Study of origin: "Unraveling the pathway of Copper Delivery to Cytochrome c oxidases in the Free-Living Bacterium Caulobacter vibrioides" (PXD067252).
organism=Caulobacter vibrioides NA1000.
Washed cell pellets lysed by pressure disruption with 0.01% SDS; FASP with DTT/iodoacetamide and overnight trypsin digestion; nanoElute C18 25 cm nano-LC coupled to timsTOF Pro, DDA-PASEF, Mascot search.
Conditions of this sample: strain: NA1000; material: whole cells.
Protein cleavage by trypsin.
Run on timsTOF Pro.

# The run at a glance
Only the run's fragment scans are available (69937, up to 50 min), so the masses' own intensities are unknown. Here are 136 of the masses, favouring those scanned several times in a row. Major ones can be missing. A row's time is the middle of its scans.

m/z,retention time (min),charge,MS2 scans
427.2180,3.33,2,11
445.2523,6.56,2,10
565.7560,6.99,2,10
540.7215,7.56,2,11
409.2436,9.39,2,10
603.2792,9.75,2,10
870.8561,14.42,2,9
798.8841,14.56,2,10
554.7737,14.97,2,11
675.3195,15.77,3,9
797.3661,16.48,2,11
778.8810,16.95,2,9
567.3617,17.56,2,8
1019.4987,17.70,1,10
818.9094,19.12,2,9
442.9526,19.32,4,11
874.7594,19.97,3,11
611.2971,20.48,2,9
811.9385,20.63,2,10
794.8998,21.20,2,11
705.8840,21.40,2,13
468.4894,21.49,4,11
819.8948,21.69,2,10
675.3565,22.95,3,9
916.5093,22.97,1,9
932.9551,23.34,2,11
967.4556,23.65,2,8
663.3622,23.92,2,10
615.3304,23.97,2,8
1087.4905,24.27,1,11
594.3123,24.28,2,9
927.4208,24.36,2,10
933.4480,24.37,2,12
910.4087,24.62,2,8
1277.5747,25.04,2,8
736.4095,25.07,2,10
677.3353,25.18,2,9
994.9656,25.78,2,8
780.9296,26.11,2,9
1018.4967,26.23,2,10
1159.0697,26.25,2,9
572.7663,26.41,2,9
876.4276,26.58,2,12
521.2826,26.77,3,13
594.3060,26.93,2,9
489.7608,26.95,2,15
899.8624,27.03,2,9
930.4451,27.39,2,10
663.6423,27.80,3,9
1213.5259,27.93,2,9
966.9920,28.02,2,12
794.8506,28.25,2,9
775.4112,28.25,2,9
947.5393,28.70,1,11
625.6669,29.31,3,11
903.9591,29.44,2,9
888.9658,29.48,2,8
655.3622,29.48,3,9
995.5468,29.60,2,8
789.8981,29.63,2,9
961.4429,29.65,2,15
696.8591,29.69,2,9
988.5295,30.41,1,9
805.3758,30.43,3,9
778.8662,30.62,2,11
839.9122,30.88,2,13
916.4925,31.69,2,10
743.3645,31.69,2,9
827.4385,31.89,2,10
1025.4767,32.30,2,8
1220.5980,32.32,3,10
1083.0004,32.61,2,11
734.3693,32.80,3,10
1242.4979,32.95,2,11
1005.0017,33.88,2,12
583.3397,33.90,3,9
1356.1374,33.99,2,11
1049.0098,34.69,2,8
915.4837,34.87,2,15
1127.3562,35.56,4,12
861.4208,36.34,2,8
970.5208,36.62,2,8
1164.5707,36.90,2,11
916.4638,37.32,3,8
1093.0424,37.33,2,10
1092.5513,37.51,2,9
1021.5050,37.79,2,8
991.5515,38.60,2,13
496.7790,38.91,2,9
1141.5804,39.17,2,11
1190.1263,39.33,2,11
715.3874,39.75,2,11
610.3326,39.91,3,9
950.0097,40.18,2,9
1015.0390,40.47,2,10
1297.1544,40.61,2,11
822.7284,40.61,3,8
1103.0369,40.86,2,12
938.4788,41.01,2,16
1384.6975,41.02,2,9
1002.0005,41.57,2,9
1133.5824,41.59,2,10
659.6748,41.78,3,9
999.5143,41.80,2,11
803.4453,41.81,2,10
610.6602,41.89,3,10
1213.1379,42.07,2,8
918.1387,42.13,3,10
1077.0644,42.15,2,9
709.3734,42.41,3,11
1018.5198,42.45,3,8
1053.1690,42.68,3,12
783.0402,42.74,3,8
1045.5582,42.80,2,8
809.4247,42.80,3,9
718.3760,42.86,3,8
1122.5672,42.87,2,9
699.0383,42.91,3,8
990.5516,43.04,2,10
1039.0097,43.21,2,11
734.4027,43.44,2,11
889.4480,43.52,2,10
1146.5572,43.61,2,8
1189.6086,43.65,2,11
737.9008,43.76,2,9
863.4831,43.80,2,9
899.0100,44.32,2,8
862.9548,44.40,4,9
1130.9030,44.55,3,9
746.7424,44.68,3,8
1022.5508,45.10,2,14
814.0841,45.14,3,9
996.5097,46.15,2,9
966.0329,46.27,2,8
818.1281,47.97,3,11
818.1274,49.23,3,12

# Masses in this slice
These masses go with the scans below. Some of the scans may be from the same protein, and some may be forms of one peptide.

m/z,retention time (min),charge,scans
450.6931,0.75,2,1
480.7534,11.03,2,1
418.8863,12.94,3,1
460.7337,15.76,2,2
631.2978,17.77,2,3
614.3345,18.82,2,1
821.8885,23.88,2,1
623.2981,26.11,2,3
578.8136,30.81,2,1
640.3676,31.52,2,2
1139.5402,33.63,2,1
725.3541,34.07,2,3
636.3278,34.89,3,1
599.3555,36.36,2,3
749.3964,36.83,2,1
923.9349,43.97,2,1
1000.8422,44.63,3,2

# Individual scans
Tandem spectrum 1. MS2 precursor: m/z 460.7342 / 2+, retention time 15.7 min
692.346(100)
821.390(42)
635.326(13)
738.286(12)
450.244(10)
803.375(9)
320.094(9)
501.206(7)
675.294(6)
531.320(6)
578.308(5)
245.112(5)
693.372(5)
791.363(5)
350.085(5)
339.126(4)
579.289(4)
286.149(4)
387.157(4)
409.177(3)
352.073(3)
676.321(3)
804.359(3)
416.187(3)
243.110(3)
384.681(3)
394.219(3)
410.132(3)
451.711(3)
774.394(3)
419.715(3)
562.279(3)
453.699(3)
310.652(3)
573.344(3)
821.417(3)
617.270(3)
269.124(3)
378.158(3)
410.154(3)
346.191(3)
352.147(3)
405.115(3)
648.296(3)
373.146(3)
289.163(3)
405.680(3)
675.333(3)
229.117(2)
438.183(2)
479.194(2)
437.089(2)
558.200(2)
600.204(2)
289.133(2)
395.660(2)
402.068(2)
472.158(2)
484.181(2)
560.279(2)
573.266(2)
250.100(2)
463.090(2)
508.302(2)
Possible identities:
  VEGGQFQR 99%
Fragment annotation: 229.12: b2 | 243.11: internal GGQ | 286.15: y2-NH3 | 450.24: y3 | 578.31: y4 | 635.33: y5 | 692.35: y6 | 803.38: y7-H2O | 804.36: y7-NH3 | 821.39: y7

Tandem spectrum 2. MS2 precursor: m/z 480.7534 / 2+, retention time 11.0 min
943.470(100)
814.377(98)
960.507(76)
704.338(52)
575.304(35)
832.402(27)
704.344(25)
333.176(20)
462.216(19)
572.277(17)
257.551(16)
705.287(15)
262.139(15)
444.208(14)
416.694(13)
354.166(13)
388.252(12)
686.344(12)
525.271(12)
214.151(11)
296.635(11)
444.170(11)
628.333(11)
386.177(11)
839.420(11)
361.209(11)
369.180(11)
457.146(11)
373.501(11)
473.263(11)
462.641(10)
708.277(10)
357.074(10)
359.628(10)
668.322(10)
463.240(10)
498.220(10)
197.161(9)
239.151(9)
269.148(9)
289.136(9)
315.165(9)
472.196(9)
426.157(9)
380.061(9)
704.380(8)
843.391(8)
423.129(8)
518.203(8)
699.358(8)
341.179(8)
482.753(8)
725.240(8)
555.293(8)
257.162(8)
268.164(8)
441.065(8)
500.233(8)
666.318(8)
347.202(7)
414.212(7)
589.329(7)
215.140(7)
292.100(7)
Possible identities:
  KQELEADK 99%
Fragment annotation: 239.15: b2-H2O | 257.16: b2 | 262.14: y2 | 315.17: y3-H2O | 333.18: y3 | 341.18: b6-H2O++ | 369.18: b3-NH3 | 444.21: y4-H2O | 462.22: y4 | 500.23: internal QELE | 575.30: y5 | 628.33: b5 | 686.34: y6-H2O | 699.36: b6 | 704.34: y6 | 832.40: y7

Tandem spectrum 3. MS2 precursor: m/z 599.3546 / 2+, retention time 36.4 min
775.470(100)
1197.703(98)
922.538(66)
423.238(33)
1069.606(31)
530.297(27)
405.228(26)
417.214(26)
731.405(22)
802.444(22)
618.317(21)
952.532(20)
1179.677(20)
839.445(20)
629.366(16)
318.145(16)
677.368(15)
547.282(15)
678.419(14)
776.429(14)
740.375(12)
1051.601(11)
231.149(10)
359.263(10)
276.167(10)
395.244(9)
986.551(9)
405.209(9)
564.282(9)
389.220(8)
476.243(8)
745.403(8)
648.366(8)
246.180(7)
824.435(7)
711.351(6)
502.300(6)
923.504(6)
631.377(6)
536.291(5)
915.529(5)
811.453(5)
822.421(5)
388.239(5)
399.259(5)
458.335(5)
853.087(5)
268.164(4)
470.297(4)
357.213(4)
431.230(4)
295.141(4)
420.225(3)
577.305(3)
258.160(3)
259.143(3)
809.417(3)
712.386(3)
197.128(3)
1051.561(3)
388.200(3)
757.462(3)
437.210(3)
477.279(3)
Possible identities:
  KFFPGYVLVK 99%
Fragment annotation: 246.18: y2 | 258.16: b2-H2O | 259.14: b2-NH3 | 276.17: b2 | 295.14: internal FF | 318.15: internal PGY | 359.26: y3 | 388.24: y7++ | 395.24: a3 | 405.23: b3-H2O | 417.21: internal PGYV | 420.23: b7++ | 423.24: b3 | 458.34: y4 | 530.30: internal PGYVL | 577.31: b5 | 629.37: internal PGYVLV | 678.42: y6 | 740.38: b6 | 775.47: y7 | 811.45: a7 | 822.42: b7-NH3 | 839.45: b7 | 922.54: y8 | 952.53: b8 | 1051.60: b9 | 1069.61: y9 | 1197.70: parent

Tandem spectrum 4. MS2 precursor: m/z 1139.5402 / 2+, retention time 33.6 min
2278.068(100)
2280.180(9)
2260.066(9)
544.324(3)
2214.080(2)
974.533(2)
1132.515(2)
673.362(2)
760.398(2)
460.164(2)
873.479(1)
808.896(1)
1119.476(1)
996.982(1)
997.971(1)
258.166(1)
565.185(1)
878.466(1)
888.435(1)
Possible identities:
  WVSEAAQM(+15.99)AEGGATLSEGQLAR 90%
Fragment annotation: 544.32: y5 | 673.36: y6 | 760.40: y7 | 808.90: y16-H2O++ | 873.48: y8 | 974.53: y9 | 996.98: y20++ | 1119.48: b10

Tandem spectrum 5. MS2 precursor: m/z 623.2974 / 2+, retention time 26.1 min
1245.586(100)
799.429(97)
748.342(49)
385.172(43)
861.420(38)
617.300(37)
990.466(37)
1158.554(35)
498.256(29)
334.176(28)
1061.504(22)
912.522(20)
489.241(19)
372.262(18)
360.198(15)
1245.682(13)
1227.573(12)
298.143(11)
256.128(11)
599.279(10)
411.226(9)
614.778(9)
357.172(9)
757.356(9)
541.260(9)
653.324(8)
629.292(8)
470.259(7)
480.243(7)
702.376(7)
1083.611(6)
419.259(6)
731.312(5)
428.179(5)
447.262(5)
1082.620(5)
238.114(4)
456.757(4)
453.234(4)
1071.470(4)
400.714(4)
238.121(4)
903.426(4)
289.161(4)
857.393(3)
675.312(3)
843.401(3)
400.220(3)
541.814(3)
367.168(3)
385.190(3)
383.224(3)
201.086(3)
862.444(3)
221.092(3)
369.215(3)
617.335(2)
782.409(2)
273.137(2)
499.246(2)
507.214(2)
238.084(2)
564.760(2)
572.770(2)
Possible identities:
  SPAELMQEANR 99%
Fragment annotation: 201.09: internal AE | 238.12: b3-H2O | 256.13: b3 | 289.16: y2 | 360.20: y3 | 385.17: b4 | 411.23: internal PAEL | 470.26: a5 | 480.24: b5-H2O | 489.24: y4 | 498.26: b5 | 614.78: parent-NH3++ | 617.30: y5 | 629.29: b6 | 731.31: y6-NH3 | 748.34: y6 | 757.36: b7 | 861.42: y7 | 990.47: y8 | 1061.50: y9 | 1071.47: b10 | 1158.55: y10 | 1245.59: parent
Looks chimeric with: YGLLPTNDPKK, charge 2, m/z 623.35; its peaks: 221.09: b2 | 334.18: b3 | 372.26: y3 | 447.26: b4 | 702.38: y6 | 799.43: y7 | 1082.62: y10

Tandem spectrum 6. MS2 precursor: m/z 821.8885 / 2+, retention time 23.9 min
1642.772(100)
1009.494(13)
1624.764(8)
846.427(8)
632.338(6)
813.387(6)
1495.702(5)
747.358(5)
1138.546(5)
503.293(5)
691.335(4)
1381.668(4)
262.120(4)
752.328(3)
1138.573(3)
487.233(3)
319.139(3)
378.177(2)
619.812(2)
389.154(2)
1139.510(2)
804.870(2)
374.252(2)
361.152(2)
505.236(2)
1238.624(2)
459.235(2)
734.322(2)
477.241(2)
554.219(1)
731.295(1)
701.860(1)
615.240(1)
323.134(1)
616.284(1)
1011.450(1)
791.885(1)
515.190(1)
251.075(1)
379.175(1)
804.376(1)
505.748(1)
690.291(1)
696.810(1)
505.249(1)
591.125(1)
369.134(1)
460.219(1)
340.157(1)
Possible identities:
  FNGSVEYVDEEKAR 99%
Fragment annotation: 262.12: b2 | 319.14: b3 | 374.25: y3 | 487.23: b5-H2O | 503.29: y4 | 505.24: b5 | 505.25: y8++ | 505.75: y8++ iso1 | 616.28: b6-H2O | 632.34: y5 | 691.34: y12++ | 747.36: y6 | 813.39: parent-NH3++ | 846.43: y7 | 1009.49: y8 | 1011.45: b9 | 1138.55: y9 | 1381.67: y12 | 1495.70: y13 | 1642.77: parent

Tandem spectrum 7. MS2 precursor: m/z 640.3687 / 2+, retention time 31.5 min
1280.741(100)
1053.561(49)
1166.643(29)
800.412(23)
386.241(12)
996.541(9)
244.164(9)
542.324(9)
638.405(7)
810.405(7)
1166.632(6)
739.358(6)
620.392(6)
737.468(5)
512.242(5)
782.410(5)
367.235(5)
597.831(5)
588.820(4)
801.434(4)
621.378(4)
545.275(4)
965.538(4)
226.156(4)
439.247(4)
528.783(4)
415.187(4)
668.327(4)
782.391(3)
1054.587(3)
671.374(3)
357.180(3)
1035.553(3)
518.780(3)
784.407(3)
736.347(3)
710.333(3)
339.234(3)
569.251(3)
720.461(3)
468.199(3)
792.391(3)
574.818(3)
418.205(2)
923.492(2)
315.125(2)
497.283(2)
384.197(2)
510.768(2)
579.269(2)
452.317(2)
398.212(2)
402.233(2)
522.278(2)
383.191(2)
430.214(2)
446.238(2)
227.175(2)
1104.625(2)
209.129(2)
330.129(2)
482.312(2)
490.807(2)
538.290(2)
Possible identities:
  IIGT(-18.01)IEEGVAAPK 85%
  other 15%
Fragment annotation: 226.16: y2-H2O | 227.18: b2 | 244.16: y2 | 357.18: internal EGVA | 367.24: b4 | 383.19: internal GT(-18.01)IE | 386.24: y4 | 542.32: y6 | 574.82: y12-H2O++ | 671.37: y7 | 782.41: y8-H2O | 800.41: y8 | 965.54: b10 | 996.54: y10 | 1035.55: y11-H2O | 1053.56: y11 | 1166.64: y12

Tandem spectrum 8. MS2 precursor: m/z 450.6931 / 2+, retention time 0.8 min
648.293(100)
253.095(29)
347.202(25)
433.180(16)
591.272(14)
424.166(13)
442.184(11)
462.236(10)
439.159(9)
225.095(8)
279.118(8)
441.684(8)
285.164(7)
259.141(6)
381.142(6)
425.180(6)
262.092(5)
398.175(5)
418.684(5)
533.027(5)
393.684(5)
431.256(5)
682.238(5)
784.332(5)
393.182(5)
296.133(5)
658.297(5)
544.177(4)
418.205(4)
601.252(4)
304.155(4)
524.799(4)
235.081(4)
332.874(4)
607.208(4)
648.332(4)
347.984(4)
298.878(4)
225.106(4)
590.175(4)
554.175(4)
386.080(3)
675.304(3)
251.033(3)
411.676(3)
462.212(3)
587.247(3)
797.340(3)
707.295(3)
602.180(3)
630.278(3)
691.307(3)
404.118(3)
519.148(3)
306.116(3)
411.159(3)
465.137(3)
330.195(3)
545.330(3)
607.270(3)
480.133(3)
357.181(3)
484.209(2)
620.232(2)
Possible identities:
  DHGEDATR 99%
Fragment annotation: 225.10: a2 | 235.08: b2-H2O | 253.10: b2 | 259.14: y2-NH3 | 347.20: y3 | 393.18: y7++ | 439.16: b4 | 441.68: parent-H2O++ | 442.18: parent-NH3++ | 462.24: y4 | 554.18: b5 | 591.27: y5 | 607.21: b6-H2O | 630.28: y6-H2O | 648.29: y6

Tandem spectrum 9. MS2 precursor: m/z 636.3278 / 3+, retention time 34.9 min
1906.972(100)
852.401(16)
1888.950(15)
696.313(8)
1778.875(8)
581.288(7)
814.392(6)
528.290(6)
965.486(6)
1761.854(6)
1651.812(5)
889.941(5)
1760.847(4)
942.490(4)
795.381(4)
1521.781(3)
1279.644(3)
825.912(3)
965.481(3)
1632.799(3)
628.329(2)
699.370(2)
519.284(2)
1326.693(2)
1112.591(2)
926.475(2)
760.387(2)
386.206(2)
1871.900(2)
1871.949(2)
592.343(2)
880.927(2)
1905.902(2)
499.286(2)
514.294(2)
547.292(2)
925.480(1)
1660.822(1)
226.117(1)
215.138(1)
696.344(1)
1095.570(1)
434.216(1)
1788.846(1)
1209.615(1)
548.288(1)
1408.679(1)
Relative to scan 2, this peptide measures about 946.47 Da heavier. Shared peaks include that scan's b5 and b6. Shifted by that mass: scan 2's y3 to 1279.64 (y11 here), y4 to 1408.68 (y12 here), y5 to 1521.78 (y13 here), y7 to 1778.88 (y15 here).
Possible identities:
  KQELEADKLGVDFMQR 99%
Fragment annotation: 386.21: b3 | 434.22: y3 | 499.29: b4 | 519.28: b9-H2O++ | 528.29: b9++ | 547.29: y9++ | 548.29: b10-NH3++ | 581.29: y4 | 628.33: b5 | 696.31: y5 | 696.34: y12-NH3++ | 699.37: b6 | 795.38: y6 | 814.39: b7 | 825.91: y14++ | 852.40: y7 | 880.93: y15-H2O++ | 889.94: y15++ | 942.49: b8 | 965.49: y8 | 1095.57: b10-NH3 | 1112.59: b10 | 1279.64: y11 | 1326.69: b12 | 1408.68: y12 | 1521.78: y13 | 1632.80: y14-H2O | 1760.85: y15-H2O | 1761.85: y15-NH3 | 1778.88: y15 | 1906.97: parent

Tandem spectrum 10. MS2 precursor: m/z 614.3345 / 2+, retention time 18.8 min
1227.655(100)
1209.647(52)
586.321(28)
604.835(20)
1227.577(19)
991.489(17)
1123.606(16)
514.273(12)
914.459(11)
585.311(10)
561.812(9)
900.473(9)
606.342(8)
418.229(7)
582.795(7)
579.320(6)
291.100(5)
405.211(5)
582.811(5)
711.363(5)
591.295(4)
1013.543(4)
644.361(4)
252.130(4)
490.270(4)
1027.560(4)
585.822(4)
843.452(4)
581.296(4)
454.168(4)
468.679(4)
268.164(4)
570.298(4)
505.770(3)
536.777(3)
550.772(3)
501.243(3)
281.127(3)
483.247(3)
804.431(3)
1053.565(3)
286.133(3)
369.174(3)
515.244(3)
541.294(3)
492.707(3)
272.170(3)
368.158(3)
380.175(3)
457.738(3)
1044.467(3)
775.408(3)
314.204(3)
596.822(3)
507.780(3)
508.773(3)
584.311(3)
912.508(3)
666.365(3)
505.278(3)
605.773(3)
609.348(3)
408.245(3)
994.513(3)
Possible identities: no peptide assigned

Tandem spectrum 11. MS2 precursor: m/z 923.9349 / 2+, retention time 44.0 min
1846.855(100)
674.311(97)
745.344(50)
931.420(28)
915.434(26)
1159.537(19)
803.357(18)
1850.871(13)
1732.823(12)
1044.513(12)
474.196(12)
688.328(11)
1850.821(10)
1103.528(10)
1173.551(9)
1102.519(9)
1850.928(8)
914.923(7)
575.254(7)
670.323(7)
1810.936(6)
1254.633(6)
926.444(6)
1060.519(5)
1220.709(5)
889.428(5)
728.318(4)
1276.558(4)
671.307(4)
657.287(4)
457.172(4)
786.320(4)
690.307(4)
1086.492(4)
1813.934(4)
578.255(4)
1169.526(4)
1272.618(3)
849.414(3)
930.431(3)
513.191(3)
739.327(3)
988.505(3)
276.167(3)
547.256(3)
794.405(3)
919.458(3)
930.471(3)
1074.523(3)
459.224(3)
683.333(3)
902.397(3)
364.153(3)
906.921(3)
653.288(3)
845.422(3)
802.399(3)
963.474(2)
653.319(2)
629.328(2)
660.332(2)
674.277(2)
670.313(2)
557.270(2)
Possible identities:
  NPDFTLDLWAPGDETR 99%
Fragment annotation: 276.17: y2 | 457.17: b4-NH3 | 474.20: b4 | 575.25: b5 | 657.29: y6-NH3 | 660.33: a6 | 670.32: b6-H2O | 671.31: b6-NH3 | 674.31: y6 | 688.33: b6 | 728.32: y7-NH3 | 745.34: y7 | 786.32: b7-NH3 | 803.36: b7 | 914.92: parent-H2O++ | 915.43: parent-NH3++ | 931.42: y8 | 1044.51: y9 | 1074.52: a9 | 1102.52: b9 | 1103.53: b9 iso1 | 1159.54: y10 | 1173.55: b10 | 1272.62: y11 | 1732.82: y15 | 1846.86: parent

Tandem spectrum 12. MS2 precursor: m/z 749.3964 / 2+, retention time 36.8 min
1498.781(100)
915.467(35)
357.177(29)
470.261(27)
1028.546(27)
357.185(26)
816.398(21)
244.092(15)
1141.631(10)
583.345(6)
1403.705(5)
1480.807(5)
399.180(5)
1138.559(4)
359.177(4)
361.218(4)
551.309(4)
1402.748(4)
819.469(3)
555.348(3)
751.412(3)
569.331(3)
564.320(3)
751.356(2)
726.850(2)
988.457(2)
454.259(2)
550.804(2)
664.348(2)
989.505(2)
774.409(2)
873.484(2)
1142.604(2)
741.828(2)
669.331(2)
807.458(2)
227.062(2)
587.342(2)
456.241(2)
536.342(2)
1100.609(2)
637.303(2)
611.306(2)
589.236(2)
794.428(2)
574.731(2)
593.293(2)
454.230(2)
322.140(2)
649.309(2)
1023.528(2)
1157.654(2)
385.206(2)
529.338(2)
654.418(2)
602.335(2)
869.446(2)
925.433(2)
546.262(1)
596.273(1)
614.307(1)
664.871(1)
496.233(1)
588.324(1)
Possible identities:
  DQLLIVNDNNLAR 90%
Fragment annotation: 227.06: b2-NH3 | 244.09: b2 | 357.18: b3 | 470.26: b4 | 555.35: a5 | 583.35: b5 | 816.40: y7 | 915.47: y8 | 1028.55: y9 | 1141.63: y10

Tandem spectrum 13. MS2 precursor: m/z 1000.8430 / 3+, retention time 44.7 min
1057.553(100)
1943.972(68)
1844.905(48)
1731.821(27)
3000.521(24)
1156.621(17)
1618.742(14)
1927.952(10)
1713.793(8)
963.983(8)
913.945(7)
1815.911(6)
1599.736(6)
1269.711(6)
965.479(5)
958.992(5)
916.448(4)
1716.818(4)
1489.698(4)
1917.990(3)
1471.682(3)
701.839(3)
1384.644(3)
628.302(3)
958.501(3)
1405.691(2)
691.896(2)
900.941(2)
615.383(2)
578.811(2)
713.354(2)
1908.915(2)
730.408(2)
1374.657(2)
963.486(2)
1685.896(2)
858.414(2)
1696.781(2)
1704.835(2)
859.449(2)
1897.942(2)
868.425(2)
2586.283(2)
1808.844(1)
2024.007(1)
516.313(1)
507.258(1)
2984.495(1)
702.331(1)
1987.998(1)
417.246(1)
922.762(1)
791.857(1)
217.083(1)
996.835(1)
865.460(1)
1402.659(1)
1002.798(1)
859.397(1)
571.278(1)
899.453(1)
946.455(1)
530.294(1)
Possible identities:
  EQAKNQGLEENFSEILVPTEEVVEIR 60%
  other 40%
Fragment annotation: 417.25: y3 | 516.31: y4 | 571.28: b5 | 615.38: y5 | 859.40: b15++ | 965.48: b17++ | 3000.52: parent

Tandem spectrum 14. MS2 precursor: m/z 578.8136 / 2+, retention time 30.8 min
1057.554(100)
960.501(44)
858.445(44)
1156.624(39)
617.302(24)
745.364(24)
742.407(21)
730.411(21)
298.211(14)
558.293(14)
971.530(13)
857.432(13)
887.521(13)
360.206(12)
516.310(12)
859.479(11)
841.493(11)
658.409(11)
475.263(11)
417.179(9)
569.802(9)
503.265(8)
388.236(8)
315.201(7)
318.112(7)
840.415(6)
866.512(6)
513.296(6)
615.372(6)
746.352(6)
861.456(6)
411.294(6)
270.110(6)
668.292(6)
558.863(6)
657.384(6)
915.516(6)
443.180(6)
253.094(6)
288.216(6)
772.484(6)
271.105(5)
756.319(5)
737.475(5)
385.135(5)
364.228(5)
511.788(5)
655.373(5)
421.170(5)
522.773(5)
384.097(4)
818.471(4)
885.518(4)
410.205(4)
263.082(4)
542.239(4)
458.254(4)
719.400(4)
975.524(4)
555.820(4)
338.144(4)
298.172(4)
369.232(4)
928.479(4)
Possible identities:
  VPTEDVVEIR 99%
Fragment annotation: 298.17: b3 | 516.31: y4 | 542.24: b5 | 569.80: parent-H2O++ | 615.37: y5 | 730.41: y6 | 960.50: y8 | 1057.55: y9

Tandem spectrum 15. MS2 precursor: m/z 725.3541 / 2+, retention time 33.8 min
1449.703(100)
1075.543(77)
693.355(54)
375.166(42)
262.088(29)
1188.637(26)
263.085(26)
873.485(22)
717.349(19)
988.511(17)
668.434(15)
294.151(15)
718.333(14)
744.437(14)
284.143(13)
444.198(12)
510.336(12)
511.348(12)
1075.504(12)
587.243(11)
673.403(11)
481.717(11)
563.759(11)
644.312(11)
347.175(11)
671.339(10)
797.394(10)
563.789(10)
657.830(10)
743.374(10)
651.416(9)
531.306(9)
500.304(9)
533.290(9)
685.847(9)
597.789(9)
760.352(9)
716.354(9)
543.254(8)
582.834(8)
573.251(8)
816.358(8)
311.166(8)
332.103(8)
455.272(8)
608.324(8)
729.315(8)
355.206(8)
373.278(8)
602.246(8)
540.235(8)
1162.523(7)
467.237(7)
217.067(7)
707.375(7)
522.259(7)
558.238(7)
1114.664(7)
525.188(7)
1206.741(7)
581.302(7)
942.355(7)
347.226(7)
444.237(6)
Possible identities:
  M(+15.99)NLSDEAYHLIK 99%
Fragment annotation: 262.09: b2 | 347.18: a3 | 373.28: y3 | 375.17: b3 | 444.20: b4-H2O | 510.34: y4 | 587.24: b10-NH3++ | 673.40: y5 | 693.36: parent-CH4SO++ | 716.35: parent-H2O++ | 744.44: y6 | 873.49: y7 | 988.51: y8 | 1075.54: y9 | 1188.64: y10 | 1449.70: parent

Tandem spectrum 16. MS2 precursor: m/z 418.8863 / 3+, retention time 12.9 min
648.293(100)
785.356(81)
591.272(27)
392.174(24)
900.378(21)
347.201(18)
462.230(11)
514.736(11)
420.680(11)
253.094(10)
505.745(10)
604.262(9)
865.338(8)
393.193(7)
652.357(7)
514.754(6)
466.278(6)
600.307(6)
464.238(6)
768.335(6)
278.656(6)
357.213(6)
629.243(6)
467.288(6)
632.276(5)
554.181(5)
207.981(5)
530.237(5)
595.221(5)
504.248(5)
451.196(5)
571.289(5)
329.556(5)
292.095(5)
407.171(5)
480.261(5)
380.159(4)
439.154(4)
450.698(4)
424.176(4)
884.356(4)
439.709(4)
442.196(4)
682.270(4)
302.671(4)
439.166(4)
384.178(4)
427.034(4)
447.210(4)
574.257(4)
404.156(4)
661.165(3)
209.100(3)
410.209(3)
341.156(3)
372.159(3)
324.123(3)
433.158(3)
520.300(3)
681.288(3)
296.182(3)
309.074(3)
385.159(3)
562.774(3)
Compared with scan 8, the neutral mass is about 354.27 Da heavier. Recurring here: scan 8's y3, y4, y5 and y6.
Possible identities:
  LLKDHGEDATR 99%
Fragment annotation: 253.09: internal DH | 347.20: y3 | 357.21: internal LKD | 384.18: y7-H2O++ | 439.15: internal DHGE | 450.70: y8++ | 451.20: y8++ iso1 | 462.23: y4 | 505.75: y9-H2O++ | 514.74: y9++ | 562.77: y10-NH3++ | 571.29: y10++ | 574.26: y5-NH3 | 591.27: y5 | 648.29: y6 | 768.34: y7-NH3 | 785.36: y7 | 900.38: y8

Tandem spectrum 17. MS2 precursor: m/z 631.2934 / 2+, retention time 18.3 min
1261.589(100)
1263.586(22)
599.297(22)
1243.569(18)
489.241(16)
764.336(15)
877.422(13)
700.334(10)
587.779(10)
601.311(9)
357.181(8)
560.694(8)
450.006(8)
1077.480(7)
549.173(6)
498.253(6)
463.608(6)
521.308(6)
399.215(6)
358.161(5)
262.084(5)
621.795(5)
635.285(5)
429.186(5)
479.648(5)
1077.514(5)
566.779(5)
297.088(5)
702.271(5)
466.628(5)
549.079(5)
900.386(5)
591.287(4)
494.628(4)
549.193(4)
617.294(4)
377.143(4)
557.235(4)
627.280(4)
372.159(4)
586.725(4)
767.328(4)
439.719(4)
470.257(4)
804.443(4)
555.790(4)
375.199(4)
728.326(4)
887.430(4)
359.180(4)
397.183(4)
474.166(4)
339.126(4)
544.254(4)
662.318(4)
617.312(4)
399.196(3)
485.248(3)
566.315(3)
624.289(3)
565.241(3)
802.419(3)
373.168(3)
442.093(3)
Relative to scan 5, this peptide measures about 15.99 Da heavier. Shared peaks include scan 5's b5, y4 and y5. Shifted by that mass: scan 5's y6 to 764.34, y7 to 877.42, y9 to 1077.51.
Possible identities:
  SPAELM(+15.99)QEANR 99%
Fragment annotation: 470.26: a5 | 489.24: y4 | 498.25: b5 | 587.78: y10++ | 599.30: y5-H2O | 617.29: y5 | 627.28: b6-H2O | 700.33: y6-CH4SO | 764.34: y6 | 877.42: y7 | 1077.51: y9 | 1261.59: parent

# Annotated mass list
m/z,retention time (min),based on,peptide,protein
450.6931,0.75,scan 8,DHGEDATR,Zinc metalloprotease (A0A0H3C6T5)
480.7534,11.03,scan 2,KQELEADK,Zinc metalloprotease (A0A0H3C6T5)
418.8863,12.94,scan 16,LLKDHGEDATR,Zinc metalloprotease (A0A0H3C6T5)
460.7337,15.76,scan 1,VEGGQFQR,Uncharacterized protein (A0A0H3CB42)
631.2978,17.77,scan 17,SPAELM(+15.99)QEANR,Uncharacterized protein (A0A0H3C8X9)
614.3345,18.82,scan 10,unassigned,-
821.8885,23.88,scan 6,FNGSVEYVDEEKAR,nusG
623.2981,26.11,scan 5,SPAELMQEANR,Uncharacterized protein (A0A0H3C8X9)
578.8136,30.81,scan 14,VPTEDVVEIR,nusG
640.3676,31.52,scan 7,IIGT(-18.01)IEEGVAAPK,nusG
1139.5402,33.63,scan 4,WVSEAAQM(+15.99)AEGGATLSEGQLAR,Uncharacterized protein (A0A0H3CB42)
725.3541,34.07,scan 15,M(+15.99)NLSDEAYHLIK,nusG
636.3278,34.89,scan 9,KQELEADKLGVDFMQR,Zinc metalloprotease (A0A0H3C6T5)
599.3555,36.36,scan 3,KFFPGYVLVK,nusG
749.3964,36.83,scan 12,DQLLIVNDNNLAR,Zinc metalloprotease (A0A0H3C6T5)
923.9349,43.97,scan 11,NPDFTLDLWAPGDETR,Uncharacterized protein (A0A0H3C8X9)
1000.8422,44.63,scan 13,EQAKNQGLEENFSEILVPTEEVVEIR (uncertain),"a variant or close relative of nusG, if the peptide is right"

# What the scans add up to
- Scans 1 and 4: 2 peptides of Uncharacterized protein (CCNA_02105, A0A0H3CB42). These scans cover residues 54-61 and 73-94 of its 128 residues.
- Scans 2, 8, 9, 12 and 16: 5 peptides of Zinc metalloprotease (CCNA_00921, A0A0H3C6T5). These scans cover residues 30-42, 166-176 and 186-201 of its 251 residues.
- Scans 3, 6, 7, 14 and 15: 5 peptides of Transcription termination/antitermination protein NusG (nusG, A0A0H3CCY8). These scans cover residues 48-57, 67-88, 114-126 and 147-160 of its 185 residues. Scan 13 may belong here too.
- Scans 5, 11 and 17: 2 peptides of Uncharacterized protein (CCNA_02091, A0A0H3C8X9). These scans cover residues 132-147 and 152-162 of its 306 residues.